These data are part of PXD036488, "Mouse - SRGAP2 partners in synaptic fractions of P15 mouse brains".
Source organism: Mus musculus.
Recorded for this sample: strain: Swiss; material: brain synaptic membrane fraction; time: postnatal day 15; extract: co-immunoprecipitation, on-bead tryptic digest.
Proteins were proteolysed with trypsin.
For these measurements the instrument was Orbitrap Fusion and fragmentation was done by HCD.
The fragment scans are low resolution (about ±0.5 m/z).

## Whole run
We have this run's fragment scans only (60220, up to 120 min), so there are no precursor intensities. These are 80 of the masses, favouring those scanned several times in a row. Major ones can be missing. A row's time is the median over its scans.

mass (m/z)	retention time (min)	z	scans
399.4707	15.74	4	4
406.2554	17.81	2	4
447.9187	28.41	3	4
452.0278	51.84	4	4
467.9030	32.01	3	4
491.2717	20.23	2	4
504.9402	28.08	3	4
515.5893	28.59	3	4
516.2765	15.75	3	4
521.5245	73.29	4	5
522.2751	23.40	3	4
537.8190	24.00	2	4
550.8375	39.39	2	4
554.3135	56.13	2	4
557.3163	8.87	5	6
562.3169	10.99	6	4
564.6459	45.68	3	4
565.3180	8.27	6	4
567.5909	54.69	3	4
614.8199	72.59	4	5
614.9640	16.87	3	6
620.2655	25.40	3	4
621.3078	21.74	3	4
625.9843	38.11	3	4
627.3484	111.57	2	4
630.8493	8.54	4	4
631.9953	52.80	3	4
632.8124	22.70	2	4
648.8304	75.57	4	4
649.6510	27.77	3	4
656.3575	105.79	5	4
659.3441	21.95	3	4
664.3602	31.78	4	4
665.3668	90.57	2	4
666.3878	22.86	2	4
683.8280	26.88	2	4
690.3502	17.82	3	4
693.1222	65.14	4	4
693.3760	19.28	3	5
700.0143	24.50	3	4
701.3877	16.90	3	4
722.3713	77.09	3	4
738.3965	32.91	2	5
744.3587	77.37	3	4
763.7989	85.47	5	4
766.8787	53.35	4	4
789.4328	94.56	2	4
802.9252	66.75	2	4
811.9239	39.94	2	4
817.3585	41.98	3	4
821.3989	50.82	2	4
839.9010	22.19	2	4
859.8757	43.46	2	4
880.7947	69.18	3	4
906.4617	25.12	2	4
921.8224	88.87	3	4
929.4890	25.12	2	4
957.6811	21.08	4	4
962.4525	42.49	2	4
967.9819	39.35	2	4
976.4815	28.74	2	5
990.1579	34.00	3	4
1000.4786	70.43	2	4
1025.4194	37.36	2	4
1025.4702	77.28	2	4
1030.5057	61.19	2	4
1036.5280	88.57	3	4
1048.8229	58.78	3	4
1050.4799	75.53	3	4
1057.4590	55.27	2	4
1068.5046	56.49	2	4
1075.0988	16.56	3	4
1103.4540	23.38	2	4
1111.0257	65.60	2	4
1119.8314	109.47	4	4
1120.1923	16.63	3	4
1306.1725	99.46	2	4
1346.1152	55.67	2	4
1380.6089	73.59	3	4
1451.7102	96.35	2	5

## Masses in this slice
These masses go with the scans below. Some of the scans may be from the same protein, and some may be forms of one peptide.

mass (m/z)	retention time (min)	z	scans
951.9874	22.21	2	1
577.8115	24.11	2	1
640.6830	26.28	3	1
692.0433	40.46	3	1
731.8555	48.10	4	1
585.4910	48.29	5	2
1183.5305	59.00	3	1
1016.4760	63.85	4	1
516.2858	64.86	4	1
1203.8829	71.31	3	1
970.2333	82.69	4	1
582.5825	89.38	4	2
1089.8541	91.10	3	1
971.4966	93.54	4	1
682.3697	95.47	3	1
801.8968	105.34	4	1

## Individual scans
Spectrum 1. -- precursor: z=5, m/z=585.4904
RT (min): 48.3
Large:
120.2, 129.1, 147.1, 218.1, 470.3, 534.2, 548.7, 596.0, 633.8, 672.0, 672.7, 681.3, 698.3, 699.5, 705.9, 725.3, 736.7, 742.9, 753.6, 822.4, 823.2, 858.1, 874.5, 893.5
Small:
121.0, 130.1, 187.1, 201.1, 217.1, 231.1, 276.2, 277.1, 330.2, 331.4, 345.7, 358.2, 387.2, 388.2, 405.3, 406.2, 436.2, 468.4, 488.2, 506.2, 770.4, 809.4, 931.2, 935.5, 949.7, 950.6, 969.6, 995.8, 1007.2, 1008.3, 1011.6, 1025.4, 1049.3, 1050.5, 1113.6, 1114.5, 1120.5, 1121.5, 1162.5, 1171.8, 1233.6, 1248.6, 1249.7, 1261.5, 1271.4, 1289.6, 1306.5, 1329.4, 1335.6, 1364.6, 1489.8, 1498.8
Proposed peptide: KFEEFQTDLAAHEERVNEVSQFAAK
Confidence: 99%
Protein: Spectrin alpha chain, non-erythrocytic 1 (Sptan1, P16546)
Peaks accounted for: y1 = 147.1, y2 = 218.1, y4 = 436.2, y14^2+ = 822.4, y14^3+ = 548.7, y15^2+ = 858.1, y16^2+ = 893.5, y16^3+ = 596.0, y17^3+ = 633.8, y18^3+ = 672.0, y19^3+ = 705.9, b2 = 276.2, b4 = 534.2, b5 = 681.3, b6 = 809.4, b8 = 1025.4, y1-H2O = 129.1, y2-NH3 = 201.1, b3-H2O = 387.2, b9-NH3 = 1121.5, b20-H2O^2+ = 1171.8, a4 = 506.2, b3 or b6^2+ = 405.3, F immonium = 120.2

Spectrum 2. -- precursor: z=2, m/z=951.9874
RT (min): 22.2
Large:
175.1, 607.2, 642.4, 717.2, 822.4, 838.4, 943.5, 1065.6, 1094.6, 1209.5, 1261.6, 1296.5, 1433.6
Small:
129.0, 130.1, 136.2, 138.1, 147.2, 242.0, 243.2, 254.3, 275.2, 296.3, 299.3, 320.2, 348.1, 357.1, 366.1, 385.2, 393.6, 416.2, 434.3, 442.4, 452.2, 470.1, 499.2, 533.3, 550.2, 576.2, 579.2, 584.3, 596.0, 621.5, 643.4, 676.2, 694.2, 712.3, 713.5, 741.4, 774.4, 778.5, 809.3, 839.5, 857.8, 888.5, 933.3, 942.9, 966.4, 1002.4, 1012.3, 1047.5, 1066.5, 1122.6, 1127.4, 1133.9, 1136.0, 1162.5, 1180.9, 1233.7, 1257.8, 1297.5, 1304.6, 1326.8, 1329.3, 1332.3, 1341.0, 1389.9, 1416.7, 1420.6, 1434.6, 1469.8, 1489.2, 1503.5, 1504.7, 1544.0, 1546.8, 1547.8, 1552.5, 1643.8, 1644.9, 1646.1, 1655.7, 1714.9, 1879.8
Proposed peptide: STAPLHSDQQPVPEQLR
Confidence: 99%
Protein: Diacylglycerol kinase zeta (Dgkz, Q80UP3)
Peaks accounted for: y1 = 175.1, y3 = 416.2, y5 = 642.4, y6 = 741.4, y7 = 838.4, y8 = 966.4, y9 = 1094.6, y10 = 1209.5, y11 = 1296.5, y12 = 1433.6, y12^2+ = 717.2, y13 = 1546.8, y14 = 1643.8, y14^2+ = 822.4, y15^2+ = 857.8, b4 = 357.1, b5 = 470.1, b6 = 607.2, b7 = 694.2, b8 = 809.3, b10 = 1065.6, b11 = 1162.5, b12 = 1261.6, y12-NH3 = 1416.7, b3-H2O = 242.0, b5-H2O = 452.2, b7-H2O = 676.2, b10-H2O = 1047.5, a6 = 579.2, precursor-H2O^2+ = 942.9, y5 iso1 = 643.4, y7 iso1 = 839.5, b10 iso1 = 1066.5, y11 iso1 = 1297.5, y12 iso1 = 1434.6

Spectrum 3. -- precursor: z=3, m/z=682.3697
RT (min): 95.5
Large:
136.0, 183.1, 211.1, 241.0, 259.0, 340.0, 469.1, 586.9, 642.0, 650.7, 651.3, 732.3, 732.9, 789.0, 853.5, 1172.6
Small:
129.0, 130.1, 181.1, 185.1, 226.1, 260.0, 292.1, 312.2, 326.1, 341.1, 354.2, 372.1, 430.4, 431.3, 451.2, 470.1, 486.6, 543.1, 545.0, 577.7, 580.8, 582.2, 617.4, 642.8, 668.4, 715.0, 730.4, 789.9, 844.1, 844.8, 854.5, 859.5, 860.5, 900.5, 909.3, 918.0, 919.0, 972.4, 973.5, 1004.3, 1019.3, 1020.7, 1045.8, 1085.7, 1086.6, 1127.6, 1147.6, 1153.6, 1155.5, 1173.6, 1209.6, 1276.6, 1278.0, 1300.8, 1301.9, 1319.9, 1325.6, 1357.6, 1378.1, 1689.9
Proposed peptide: (pyro)-QVEELYQSLLELGEKRK
Confidence: 99%
Protein: Spectrin alpha chain, non-erythrocytic 1 (Sptan1, P16546)
Peaks accounted for: y3 = 431.3, y5 = 617.4, y6 = 730.4, y7 = 859.5, y7^2+ = 430.4, y8 = 972.4, y8^2+ = 486.6, y9 = 1085.7, y9^2+ = 543.1, y10 = 1172.6, y10^2+ = 586.9, y11 = 1300.8, y11^2+ = 650.7, y12^2+ = 732.3, y13^2+ = 789.0, y14^2+ = 853.5, y15^2+ = 918.0, b2 = 211.1, b3 = 340.0, b4 = 469.1, b5 = 582.2, b12^2+ = 715.0, y1-H2O = 129.0, y10-H2O^2+ = 577.7, y11-H2O^2+ = 642.0, b4-H2O = 451.2, a2 = 183.1, a3 = 312.2, Y immonium = 136.0, b4 iso1 = 470.1, y7 iso1 = 860.5, y8 iso1 = 973.5, y9 iso1 = 1086.6, y10 iso1 = 1173.6, y11 iso1 = 1301.9

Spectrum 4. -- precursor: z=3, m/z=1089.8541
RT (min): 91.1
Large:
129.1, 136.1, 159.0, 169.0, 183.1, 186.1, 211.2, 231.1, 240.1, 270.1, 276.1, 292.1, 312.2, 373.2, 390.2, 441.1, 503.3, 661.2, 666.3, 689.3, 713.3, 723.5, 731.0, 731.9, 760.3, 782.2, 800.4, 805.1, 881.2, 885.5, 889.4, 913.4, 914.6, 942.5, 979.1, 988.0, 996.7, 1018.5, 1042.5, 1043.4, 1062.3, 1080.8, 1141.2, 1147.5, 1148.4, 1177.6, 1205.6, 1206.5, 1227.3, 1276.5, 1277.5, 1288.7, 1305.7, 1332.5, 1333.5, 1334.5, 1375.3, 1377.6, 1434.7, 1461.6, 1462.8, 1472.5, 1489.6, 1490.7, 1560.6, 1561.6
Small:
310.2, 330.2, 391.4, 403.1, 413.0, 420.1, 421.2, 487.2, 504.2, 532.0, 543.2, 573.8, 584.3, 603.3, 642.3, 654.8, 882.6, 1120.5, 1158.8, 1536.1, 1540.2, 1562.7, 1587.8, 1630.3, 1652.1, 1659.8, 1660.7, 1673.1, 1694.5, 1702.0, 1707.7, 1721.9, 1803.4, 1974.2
Proposed peptide: GQRLEESLEYQQFVANVEEEEAWINEK
Confidence: 99%
Protein: Spectrin alpha chain, non-erythrocytic 1 (Sptan1, P16546)
Peaks accounted for: y2 = 276.1, y3 = 390.2, y4 = 503.3, y5 = 689.3, y6 = 760.3, y7 = 889.4, y8 = 1018.5, y9 = 1147.5, y10 = 1276.5, y12 = 1489.6, y13 = 1560.6, y14 = 1659.8, b2 = 186.1, b5 = 584.3, b6 = 713.3, b7 = 800.4, b8 = 913.4, b9 = 1042.5, b10 = 1205.6, b10^2+ = 603.3, b12 = 1461.6, b13^2+ = 805.1, b14 = 1707.7, b17^2+ = 996.7, b26^2+ = 1561.6, y1-H2O = 129.1, y3-NH3 = 373.2, y12-NH3 = 1472.5, b2-NH3 = 169.0, b17-NH3^2+ or b17-H2O^2+ = 988.0, Y immonium = 136.1, W immonium = 159.0, y3 iso1 = 391.4, y4 iso1 = 504.2, b9 iso1 = 1043.4, y9 iso1 = 1148.4, b10 iso1 = 1206.5, y10 iso1 = 1277.5, b12 iso1 = 1462.8, y12 iso1 = 1490.7, y14 iso1 = 1660.7

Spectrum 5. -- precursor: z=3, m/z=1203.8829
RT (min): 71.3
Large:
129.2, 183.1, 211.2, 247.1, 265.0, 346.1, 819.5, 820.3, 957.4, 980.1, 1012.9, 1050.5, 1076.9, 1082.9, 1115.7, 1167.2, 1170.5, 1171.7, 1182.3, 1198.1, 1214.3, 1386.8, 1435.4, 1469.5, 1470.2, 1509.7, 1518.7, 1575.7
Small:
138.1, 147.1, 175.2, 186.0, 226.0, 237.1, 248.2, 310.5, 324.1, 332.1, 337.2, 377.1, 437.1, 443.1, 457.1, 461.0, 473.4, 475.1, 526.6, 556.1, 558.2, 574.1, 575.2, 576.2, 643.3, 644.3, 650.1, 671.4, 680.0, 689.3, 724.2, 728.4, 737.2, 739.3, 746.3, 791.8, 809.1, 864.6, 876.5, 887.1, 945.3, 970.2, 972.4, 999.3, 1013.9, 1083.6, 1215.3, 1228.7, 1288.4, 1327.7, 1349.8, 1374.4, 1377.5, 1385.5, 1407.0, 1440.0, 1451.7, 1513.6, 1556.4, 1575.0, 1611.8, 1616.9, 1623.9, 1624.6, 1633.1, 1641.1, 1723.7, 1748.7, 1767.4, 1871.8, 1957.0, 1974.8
Proposed peptide: unidentified

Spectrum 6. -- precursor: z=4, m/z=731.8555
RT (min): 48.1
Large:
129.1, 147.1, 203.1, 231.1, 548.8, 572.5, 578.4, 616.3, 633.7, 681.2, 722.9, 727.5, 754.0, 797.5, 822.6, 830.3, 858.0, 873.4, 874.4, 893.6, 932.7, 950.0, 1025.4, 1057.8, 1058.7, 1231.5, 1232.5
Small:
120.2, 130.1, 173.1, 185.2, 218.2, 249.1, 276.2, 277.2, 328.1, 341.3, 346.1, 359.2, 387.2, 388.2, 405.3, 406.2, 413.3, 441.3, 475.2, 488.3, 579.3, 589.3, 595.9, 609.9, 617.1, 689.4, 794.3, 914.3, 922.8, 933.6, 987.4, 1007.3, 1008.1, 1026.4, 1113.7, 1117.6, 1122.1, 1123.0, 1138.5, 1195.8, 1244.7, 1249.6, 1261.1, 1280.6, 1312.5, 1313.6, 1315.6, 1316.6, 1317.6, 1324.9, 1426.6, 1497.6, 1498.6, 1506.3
Proposed peptide: KFEEFQTDLAAHEERVNEVSQFAAK picked at isotope +1
Confidence: 80%
Protein: Spectrin alpha chain, non-erythrocytic 1 (Sptan1, P16546), if the peptide is right
Peaks accounted for: y1 = 147.1, y2 = 218.2, y12^2+ = 689.4, y13^2+ = 754.0, y14^2+ = 822.6, y14^3+ = 548.8, y15^2+ = 858.0, y15^3+ = 572.5, y16^2+ = 893.6, y17^2+ = 950.0, y17^3+ = 633.7, y19^2+ = 1057.8, y20^2+ = 1122.1, y21^2+ = 1195.8, y21^3+ = 797.5, y24^3+ = 932.7, b2 = 276.2, b3^2+ = 203.1, b5 = 681.2, b5^2+ = 341.3, b8 = 1025.4, b9 = 1138.5, b11 = 1280.6, b21^2+ = 1244.7, b21^3+ = 830.3, y1-H2O = 129.1, y11-NH3 = 1231.5, y23-H2O^2+ = 1315.6, b3-H2O = 387.2, b6^2+ or b3 = 405.3, b8-H2O or y18^2+ = 1007.3, F immonium = 120.2, b8 iso1 = 1026.4, y11-NH3 iso1 = 1232.5

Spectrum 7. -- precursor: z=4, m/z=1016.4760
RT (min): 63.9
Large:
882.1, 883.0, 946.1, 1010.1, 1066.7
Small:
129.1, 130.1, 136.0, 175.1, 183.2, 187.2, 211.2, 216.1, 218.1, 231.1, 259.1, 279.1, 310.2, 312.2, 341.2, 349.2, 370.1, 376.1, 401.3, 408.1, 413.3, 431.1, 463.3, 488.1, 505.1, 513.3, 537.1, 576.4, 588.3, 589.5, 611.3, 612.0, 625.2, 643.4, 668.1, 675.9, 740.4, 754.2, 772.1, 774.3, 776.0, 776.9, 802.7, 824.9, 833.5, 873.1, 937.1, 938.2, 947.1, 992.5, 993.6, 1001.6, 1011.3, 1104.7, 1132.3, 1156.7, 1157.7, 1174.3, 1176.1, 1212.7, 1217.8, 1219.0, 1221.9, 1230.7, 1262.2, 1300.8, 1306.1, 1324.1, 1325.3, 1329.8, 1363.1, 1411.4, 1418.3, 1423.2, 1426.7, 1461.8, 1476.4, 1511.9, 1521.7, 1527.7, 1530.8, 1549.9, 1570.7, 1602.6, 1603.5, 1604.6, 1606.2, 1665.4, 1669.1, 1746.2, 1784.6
Proposed peptide: YDEEGGGEEDQDYDLSQLQQPDTVEPDAIKPVGIRR picked at isotope +1
Confidence: 85%
Protein: Cadherin-2 (Cdh2, P15116)
Peaks accounted for: y9^2+ = 505.1, y11^2+ = 611.3, y12^2+ = 675.9, y14^2+ = 776.0, y16^2+ = 882.1, y17^2+ = 946.1, y18^2+ = 1010.1, y19^2+ = 1066.7, y21^2+ = 1174.3, y22^2+ = 1230.7, y31^3+ = 1156.7, y32^3+ = 1176.1, b3 = 408.1, b4 = 537.1, b12 = 1324.1, y18-NH3^2+ = 1001.6, Y immonium = 136.0, b12 iso1 = 1325.3

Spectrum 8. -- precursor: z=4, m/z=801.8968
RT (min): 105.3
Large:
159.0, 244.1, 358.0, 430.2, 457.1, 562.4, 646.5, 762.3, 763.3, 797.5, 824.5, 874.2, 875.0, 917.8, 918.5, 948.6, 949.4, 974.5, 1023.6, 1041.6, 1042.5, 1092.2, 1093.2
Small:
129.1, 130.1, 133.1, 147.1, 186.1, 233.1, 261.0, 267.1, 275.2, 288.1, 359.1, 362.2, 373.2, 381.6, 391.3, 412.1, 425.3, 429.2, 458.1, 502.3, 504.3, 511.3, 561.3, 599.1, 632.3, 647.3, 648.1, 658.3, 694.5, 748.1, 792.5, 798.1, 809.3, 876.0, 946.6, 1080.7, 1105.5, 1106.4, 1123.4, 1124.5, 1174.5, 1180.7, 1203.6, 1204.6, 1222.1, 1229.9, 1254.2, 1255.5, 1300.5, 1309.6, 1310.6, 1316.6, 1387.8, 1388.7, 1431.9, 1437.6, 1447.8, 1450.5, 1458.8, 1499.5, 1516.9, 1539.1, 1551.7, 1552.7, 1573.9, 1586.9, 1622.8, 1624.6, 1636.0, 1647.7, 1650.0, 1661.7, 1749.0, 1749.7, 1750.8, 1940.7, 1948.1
Proposed peptide: SFRVASNPYTWFTMEALEETWRNLQK
Confidence: 99%
Protein: Spectrin alpha chain, non-erythrocytic 1 (Sptan1, P16546)
Peaks accounted for: y1 = 147.1, y2 = 275.2, y4 = 502.3, y5 = 658.3, y9 = 1203.6, y10 = 1316.6, y11 = 1387.8, y11^2+ = 694.5, y12 = 1516.9, y13 = 1647.7, y13^2+ = 824.5, y14 = 1749.0, y14^2+ = 875.0, y15^2+ = 948.6, y16^2+ = 1041.6, y17^2+ = 1092.2, y19^2+ = 1222.1, b3 = 391.3, b5 = 561.3, b6 = 648.1, b7 = 762.3, b7^2+ = 381.6, b8^2+ = 430.2, b10 = 1123.4, b10^2+ = 562.4, b11 = 1309.6, y1-H2O = 129.1, b3-H2O = 373.2, b10-H2O = 1105.5, precursor-H2O^4+ = 797.5, W immonium = 159.0, b7 iso1 = 763.3, b10-H2O iso1 = 1106.4, b10 iso1 = 1124.5, y9 iso1 = 1204.6

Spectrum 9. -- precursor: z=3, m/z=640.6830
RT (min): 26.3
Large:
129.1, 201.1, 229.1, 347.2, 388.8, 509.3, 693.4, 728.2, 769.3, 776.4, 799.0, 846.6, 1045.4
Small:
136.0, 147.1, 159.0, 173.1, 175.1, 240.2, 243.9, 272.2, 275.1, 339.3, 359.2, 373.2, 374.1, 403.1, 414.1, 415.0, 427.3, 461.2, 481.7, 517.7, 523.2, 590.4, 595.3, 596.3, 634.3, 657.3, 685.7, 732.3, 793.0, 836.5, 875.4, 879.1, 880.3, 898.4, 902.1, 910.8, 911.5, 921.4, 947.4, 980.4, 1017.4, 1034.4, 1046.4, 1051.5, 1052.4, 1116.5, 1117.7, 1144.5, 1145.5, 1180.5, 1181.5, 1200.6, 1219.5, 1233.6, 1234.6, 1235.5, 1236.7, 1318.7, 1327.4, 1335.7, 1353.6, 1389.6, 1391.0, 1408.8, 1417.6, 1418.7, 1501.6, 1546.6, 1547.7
Proposed peptide: VEVNDRQGFVPAAYVKK
Confidence: 99%
Protein: Spectrin alpha chain, non-erythrocytic 1 (Sptan1, P16546)
Peaks accounted for: y1 = 147.1, y2 = 275.1, y3 = 374.1, y7 = 776.4, y7^2+ = 388.8, y8 = 875.4, y15^2+ = 846.6, y16^2+ = 910.8, b2 = 229.1, b8 = 898.4, b9 = 1045.4, b9^2+ = 523.2, b10 = 1144.5, b12^2+ = 657.3, y1-H2O = 129.1, y5-H2O = 590.4, y16-H2O^2+ = 902.1, a2 = 201.1, a4 = 414.1, a10 = 1116.5, Y immonium = 136.0, b9 iso1 = 1046.4, b10 iso1 = 1145.5

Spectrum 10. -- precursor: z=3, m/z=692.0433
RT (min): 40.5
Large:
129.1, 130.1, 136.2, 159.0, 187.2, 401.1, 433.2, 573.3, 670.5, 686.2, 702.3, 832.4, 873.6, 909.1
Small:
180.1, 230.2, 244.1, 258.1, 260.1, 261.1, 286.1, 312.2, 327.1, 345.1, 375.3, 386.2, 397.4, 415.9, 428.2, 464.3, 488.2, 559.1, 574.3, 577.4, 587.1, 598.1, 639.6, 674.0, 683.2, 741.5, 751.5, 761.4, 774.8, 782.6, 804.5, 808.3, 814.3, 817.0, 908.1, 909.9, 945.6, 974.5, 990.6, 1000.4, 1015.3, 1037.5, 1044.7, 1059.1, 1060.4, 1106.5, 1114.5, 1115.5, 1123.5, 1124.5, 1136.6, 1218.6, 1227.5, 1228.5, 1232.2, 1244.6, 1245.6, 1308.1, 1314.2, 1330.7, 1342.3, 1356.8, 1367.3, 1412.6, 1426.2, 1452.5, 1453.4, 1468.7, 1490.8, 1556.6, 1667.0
Proposed peptide: QEALVARYEALKEPMVAR
Confidence: 90%
Protein: Spectrin alpha chain, non-erythrocytic 1 (Sptan1, P16546)
Peaks accounted for: y3 = 345.1, y5 = 573.3, y6 = 702.3, y7^2+ = 415.9, y14^2+ = 817.0, y15^2+ = 873.6, y16^2+ = 909.1, b2 = 258.1, b9 = 1060.4, b11 = 1244.6, y3-H2O = 327.1, b3-NH3 = 312.2, b10-NH3 = 1114.5, b13^2+ or b7-NH3 = 751.5, precursor-H2O^3+ = 686.2, Y immonium = 136.2, y5 iso1 = 574.3, b11 iso1 = 1245.6

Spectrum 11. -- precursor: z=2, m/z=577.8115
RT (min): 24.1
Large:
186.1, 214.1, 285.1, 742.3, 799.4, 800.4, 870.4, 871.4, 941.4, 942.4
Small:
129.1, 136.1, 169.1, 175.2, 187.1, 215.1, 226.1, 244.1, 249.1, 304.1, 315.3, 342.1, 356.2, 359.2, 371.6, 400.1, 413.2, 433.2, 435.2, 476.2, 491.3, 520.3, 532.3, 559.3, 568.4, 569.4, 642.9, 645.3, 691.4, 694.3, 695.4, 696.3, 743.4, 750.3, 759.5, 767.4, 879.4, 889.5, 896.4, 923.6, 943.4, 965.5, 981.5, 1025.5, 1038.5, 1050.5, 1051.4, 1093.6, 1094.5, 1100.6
Proposed peptide: NVAAGPLVEER
Confidence: 99%
Protein: Diacylglycerol kinase (Dgkz, A2AHJ7)
Peaks accounted for: y1 = 175.2, y2 = 304.1, y3 = 433.2, y4 = 532.3, y5 = 645.3, y6 = 742.3, y6^2+ = 371.6, y7 = 799.4, y7^2+ = 400.1, y8 = 870.4, y9 = 941.4, b2 = 214.1, b3 = 285.1, b4 = 356.2, b5 = 413.2, y9-H2O = 923.6, a2 = 186.1, a8 = 694.3, y6 iso1 = 743.4, y7 iso1 = 800.4, y8 iso1 = 871.4, y9 iso1 = 942.4

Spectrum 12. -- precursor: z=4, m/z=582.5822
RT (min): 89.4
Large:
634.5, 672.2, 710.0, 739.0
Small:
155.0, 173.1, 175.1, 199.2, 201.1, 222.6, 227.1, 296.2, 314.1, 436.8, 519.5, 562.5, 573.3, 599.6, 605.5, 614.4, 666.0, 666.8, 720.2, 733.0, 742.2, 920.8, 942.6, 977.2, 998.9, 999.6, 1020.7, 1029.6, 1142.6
Proposed peptide: LSILSEERTALLELWELRR
Confidence: 99%
Protein: Spectrin alpha chain, non-erythrocytic 1 (Sptan1, P16546)
Peaks accounted for: y1 = 175.1, y3^2+ = 222.6, y6^2+ = 436.8, y12^3+ = 519.5, y13^3+ = 562.5, y15^3+ = 634.5, y16^3+ = 672.2, y17^3+ = 710.0, y18^3+ = 739.0, b2 = 201.1, b9 = 1029.6, y5-NH3 = 742.2, b3-H2O = 296.2, a2 = 173.1

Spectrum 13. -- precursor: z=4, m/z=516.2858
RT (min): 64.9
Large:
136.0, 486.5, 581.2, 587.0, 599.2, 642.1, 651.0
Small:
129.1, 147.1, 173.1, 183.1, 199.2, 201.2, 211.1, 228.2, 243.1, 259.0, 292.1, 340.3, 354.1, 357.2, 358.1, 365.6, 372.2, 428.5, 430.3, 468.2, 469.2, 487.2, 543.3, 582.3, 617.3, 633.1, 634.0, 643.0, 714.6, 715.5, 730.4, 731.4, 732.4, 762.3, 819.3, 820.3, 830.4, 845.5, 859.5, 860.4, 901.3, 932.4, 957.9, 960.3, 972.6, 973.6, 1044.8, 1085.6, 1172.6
Against scan 3, this peptide measures about 17.03 Da heavier. The peaks in common include that scan's y7^2+, y8, y8^2+, y9, y10, y10^2+, y11^2+ and y12^2+. Shifted by that mass: that scan's b2 to 228.2, b3 to 357.2, b5 to 599.2.
Proposed peptide: QVEELYQSLLELGEKRK
Confidence: 99%
Protein: Spectrin alpha chain, non-erythrocytic 1 (Sptan1, P16546)
Peaks accounted for: y1 = 147.1, y5 = 617.3, y6 = 730.4, y6^2+ = 365.6, y7 = 859.5, y7^2+ = 430.3, y8 = 972.6, y8^2+ = 486.5, y9 = 1085.6, y10 = 1172.6, y10^2+ = 587.0, y11^2+ = 651.0, y12^2+ = 732.4, b2 = 228.2, b3 = 357.2, b5 = 599.2, b6 = 762.3, y1-H2O = 129.1, b2-NH3 = 211.1, b3-NH3 = 340.3, b4-H2O = 468.2, b5-H2O = 581.2, y9^2+ or y4-NH3 = 543.3, Y immonium = 136.0, y6 iso1 = 731.4, y7 iso1 = 860.4, y8 iso1 = 973.6

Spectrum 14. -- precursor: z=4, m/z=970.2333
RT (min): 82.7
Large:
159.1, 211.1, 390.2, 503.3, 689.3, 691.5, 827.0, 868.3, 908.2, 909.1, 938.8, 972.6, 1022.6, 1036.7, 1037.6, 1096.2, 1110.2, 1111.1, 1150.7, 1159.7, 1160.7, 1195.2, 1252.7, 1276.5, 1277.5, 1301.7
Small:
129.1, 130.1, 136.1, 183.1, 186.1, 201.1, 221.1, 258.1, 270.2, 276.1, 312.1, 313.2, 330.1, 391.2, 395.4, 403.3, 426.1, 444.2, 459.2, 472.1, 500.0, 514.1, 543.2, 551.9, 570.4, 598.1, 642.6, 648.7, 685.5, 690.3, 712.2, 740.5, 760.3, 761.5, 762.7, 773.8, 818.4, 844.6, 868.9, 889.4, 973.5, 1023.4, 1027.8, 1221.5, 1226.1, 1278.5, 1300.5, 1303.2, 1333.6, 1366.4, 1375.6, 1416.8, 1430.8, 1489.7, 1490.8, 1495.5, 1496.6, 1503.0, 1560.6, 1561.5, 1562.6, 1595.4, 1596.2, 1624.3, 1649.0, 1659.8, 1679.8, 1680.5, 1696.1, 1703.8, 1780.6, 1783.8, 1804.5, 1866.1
Compared with scan 4, the neutral mass is about 610.36 Da heavier. Recurring here: that scan's y4, y5, y6, y7, y10, y12, y13 and y14. Moved by the same mass, divided by the ion's charge: scan 4's b13^2+ to 1110.2 (b19^2+ here), b17^2+ to 1301.7 (b23^2+ here).
Proposed peptide: QLAAARGQRLEESLEYQQFVANVEEEEAWINEK
Confidence: 95%
Protein: Spectrin alpha chain, non-erythrocytic 1 (Sptan1, P16546)
Peaks accounted for: y2 = 276.1, y3 = 390.2, y4 = 503.3, y5 = 689.3, y6 = 760.3, y7 = 889.4, y10 = 1276.5, y11 = 1375.6, y12 = 1489.7, y13 = 1560.6, y14 = 1659.8, b11^2+ = 598.1, b15^2+ = 827.0, b17^2+ = 972.6, b17^3+ = 648.7, b18^2+ = 1036.7, b18^3+ = 691.5, b19^2+ = 1110.2, b19^3+ = 740.5, b20^2+ = 1159.7, b21^2+ = 1195.2, b23^2+ = 1301.7, b23^3+ = 868.3, b24^2+ = 1366.4, b25^2+ = 1430.8, b26^2+ = 1495.5, b28^2+ = 1595.4, y1-H2O = 129.1, y1-NH3 = 130.1, y2-H2O = 258.1, y22-H2O^2+ = 1333.6, b20-H2O^2+ = 1150.7, Y immonium = 136.1, W immonium = 159.1, y3 iso1 = 391.2, y5 iso1 = 690.3, y10 iso1 = 1277.5, y12 iso1 = 1490.8, y13 iso1 = 1561.5

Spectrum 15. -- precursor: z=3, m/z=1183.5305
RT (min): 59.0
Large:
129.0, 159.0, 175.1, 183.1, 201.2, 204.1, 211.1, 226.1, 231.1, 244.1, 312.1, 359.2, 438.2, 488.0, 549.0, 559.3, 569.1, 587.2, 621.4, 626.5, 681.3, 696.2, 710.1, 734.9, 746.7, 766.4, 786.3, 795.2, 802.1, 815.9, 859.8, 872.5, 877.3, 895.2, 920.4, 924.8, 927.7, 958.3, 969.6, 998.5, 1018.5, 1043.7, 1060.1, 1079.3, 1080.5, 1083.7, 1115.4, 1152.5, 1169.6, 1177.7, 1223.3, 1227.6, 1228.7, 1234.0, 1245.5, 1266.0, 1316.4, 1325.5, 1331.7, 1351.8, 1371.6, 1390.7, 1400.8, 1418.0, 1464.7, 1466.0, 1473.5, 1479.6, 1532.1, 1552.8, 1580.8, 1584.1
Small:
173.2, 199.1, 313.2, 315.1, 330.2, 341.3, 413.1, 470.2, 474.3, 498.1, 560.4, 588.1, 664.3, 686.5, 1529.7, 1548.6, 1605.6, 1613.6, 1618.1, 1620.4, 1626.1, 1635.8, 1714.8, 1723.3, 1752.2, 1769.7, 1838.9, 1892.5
Proposed peptide: TGAEEVQDDNWGETTTAITGTSEHSISQEDIAR
Confidence: 99%
Protein: Vang-like protein 1 (Vangl1, Q80Z96)
Peaks accounted for: y1 = 175.1, y3 = 359.2, y4 = 474.3, y9 = 1018.5, y12 = 1371.6, y12^2+ = 686.5, y14 = 1529.7, y15^2+ = 815.9, y16^2+ = 872.5, y18^2+ = 958.3, y22^2+ = 1152.5, y26^2+ = 1418.0, b5 = 488.0, b6 = 587.2, b24^2+ = 1266.0, b28^2+ = 1473.5, y15-NH3 = 1613.6, b5-H2O = 470.2, a6 = 559.3, a15 = 1605.6, b11 or y23^2+ = 1245.5, precursor-H2O^3+ = 1177.7

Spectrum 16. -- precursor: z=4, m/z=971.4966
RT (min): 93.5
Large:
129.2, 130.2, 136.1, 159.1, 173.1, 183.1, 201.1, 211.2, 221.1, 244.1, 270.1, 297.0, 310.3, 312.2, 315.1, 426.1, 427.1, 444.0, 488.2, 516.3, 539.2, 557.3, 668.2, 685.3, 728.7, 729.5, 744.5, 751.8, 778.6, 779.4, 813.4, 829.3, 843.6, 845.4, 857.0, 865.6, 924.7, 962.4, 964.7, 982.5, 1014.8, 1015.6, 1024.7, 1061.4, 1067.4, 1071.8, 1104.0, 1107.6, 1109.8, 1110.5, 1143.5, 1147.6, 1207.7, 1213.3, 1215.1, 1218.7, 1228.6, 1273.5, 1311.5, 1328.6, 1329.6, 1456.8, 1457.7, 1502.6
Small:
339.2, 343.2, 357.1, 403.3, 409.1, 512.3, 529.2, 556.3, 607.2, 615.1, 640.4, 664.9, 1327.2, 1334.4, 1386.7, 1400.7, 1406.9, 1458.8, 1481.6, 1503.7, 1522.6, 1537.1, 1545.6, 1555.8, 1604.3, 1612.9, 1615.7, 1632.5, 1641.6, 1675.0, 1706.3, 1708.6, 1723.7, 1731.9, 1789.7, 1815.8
Proposed peptide: EANELQQWITEKEAALTNEEVGADLEQVEVLQKK
Confidence: 99%
Protein: Spectrin alpha chain, non-erythrocytic 1 (Sptan1, P16546)
Peaks accounted for: y3 = 403.3, y4 = 516.3, y6 = 744.5, y7 = 843.6, y11 = 1328.6, y11^2+ = 664.9, y13 = 1456.8, y14 = 1555.8, y14^2+ = 778.6, y17^2+ = 964.7, y18^2+ = 1014.8, y19^2+ = 1071.8, y25^3+ = 924.7, y26^3+ = 962.4, y27^3+ = 1024.7, y29^3+ = 1109.8, y30^3+ = 1147.6, y32^3+ = 1228.6, b2 = 201.1, b3 = 315.1, b4 = 444.0, b5 = 557.3, b6 = 685.3, b6^2+ = 343.2, b7 = 813.4, y1-H2O = 129.2, b2-H2O = 183.1, b3-H2O = 297.0, b4-H2O = 426.1, b5-H2O = 539.2, b6-NH3 = 668.2, b8-NH3 = 982.5, b15-H2O = 1723.7, b31-H2O^2+ = 1731.9, a2 = 173.1, a5 = 529.2, W immonium = 159.1, b4-H2O iso1 = 427.1, y11 iso1 = 1329.6, y13 iso1 = 1457.7

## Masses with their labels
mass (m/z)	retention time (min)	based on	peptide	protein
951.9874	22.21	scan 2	STAPLHSDQQPVPEQLR	Dgkz
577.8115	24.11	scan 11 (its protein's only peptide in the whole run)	NVAAGPLVEER	Dgkz (rests on one peptide)
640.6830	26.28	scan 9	VEVNDRQGFVPAAYVKK	Sptan1
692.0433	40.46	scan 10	QEALVARYEALKEPMVAR	Sptan1
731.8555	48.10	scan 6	KFEEFQTDLAAHEERVNEVSQFAAK picked at isotope +1 (uncertain)	Sptan1, if the peptide is right
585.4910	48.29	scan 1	KFEEFQTDLAAHEERVNEVSQFAAK	Sptan1
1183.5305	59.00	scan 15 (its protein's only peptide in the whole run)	TGAEEVQDDNWGETTTAITGTSEHSISQEDIAR	Vangl1 (rests on one peptide)
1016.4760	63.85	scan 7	YDEEGGGEEDQDYDLSQLQQPDTVEPDAIKPVGIRR picked at isotope +1	Cdh2
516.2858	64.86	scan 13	QVEELYQSLLELGEKRK	Sptan1
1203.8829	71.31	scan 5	unlabelled	-
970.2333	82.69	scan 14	QLAAARGQRLEESLEYQQFVANVEEEEAWINEK	Sptan1
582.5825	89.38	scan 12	LSILSEERTALLELWELRR	Sptan1
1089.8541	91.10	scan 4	GQRLEESLEYQQFVANVEEEEAWINEK	Sptan1
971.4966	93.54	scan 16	EANELQQWITEKEAALTNEEVGADLEQVEVLQKK	Sptan1
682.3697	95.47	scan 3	(pyro)-QVEELYQSLLELGEKRK	Sptan1
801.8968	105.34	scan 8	SFRVASNPYTWFTMEALEETWRNLQK	Sptan1

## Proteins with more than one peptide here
- Scans 1, 3, 4, 8, 9, 10, 12, 13, 14 and 16: 9 peptides of Spectrin alpha chain, non-erythrocytic 1 (Sptan1, P16546). These scans cover residues 190-214, 442-460, 759-776, 1007-1023, 1068-1084, 1099-1132, 1857-1889 and 2159-2184 of its 2472 residues. Scan 6 may belong here too.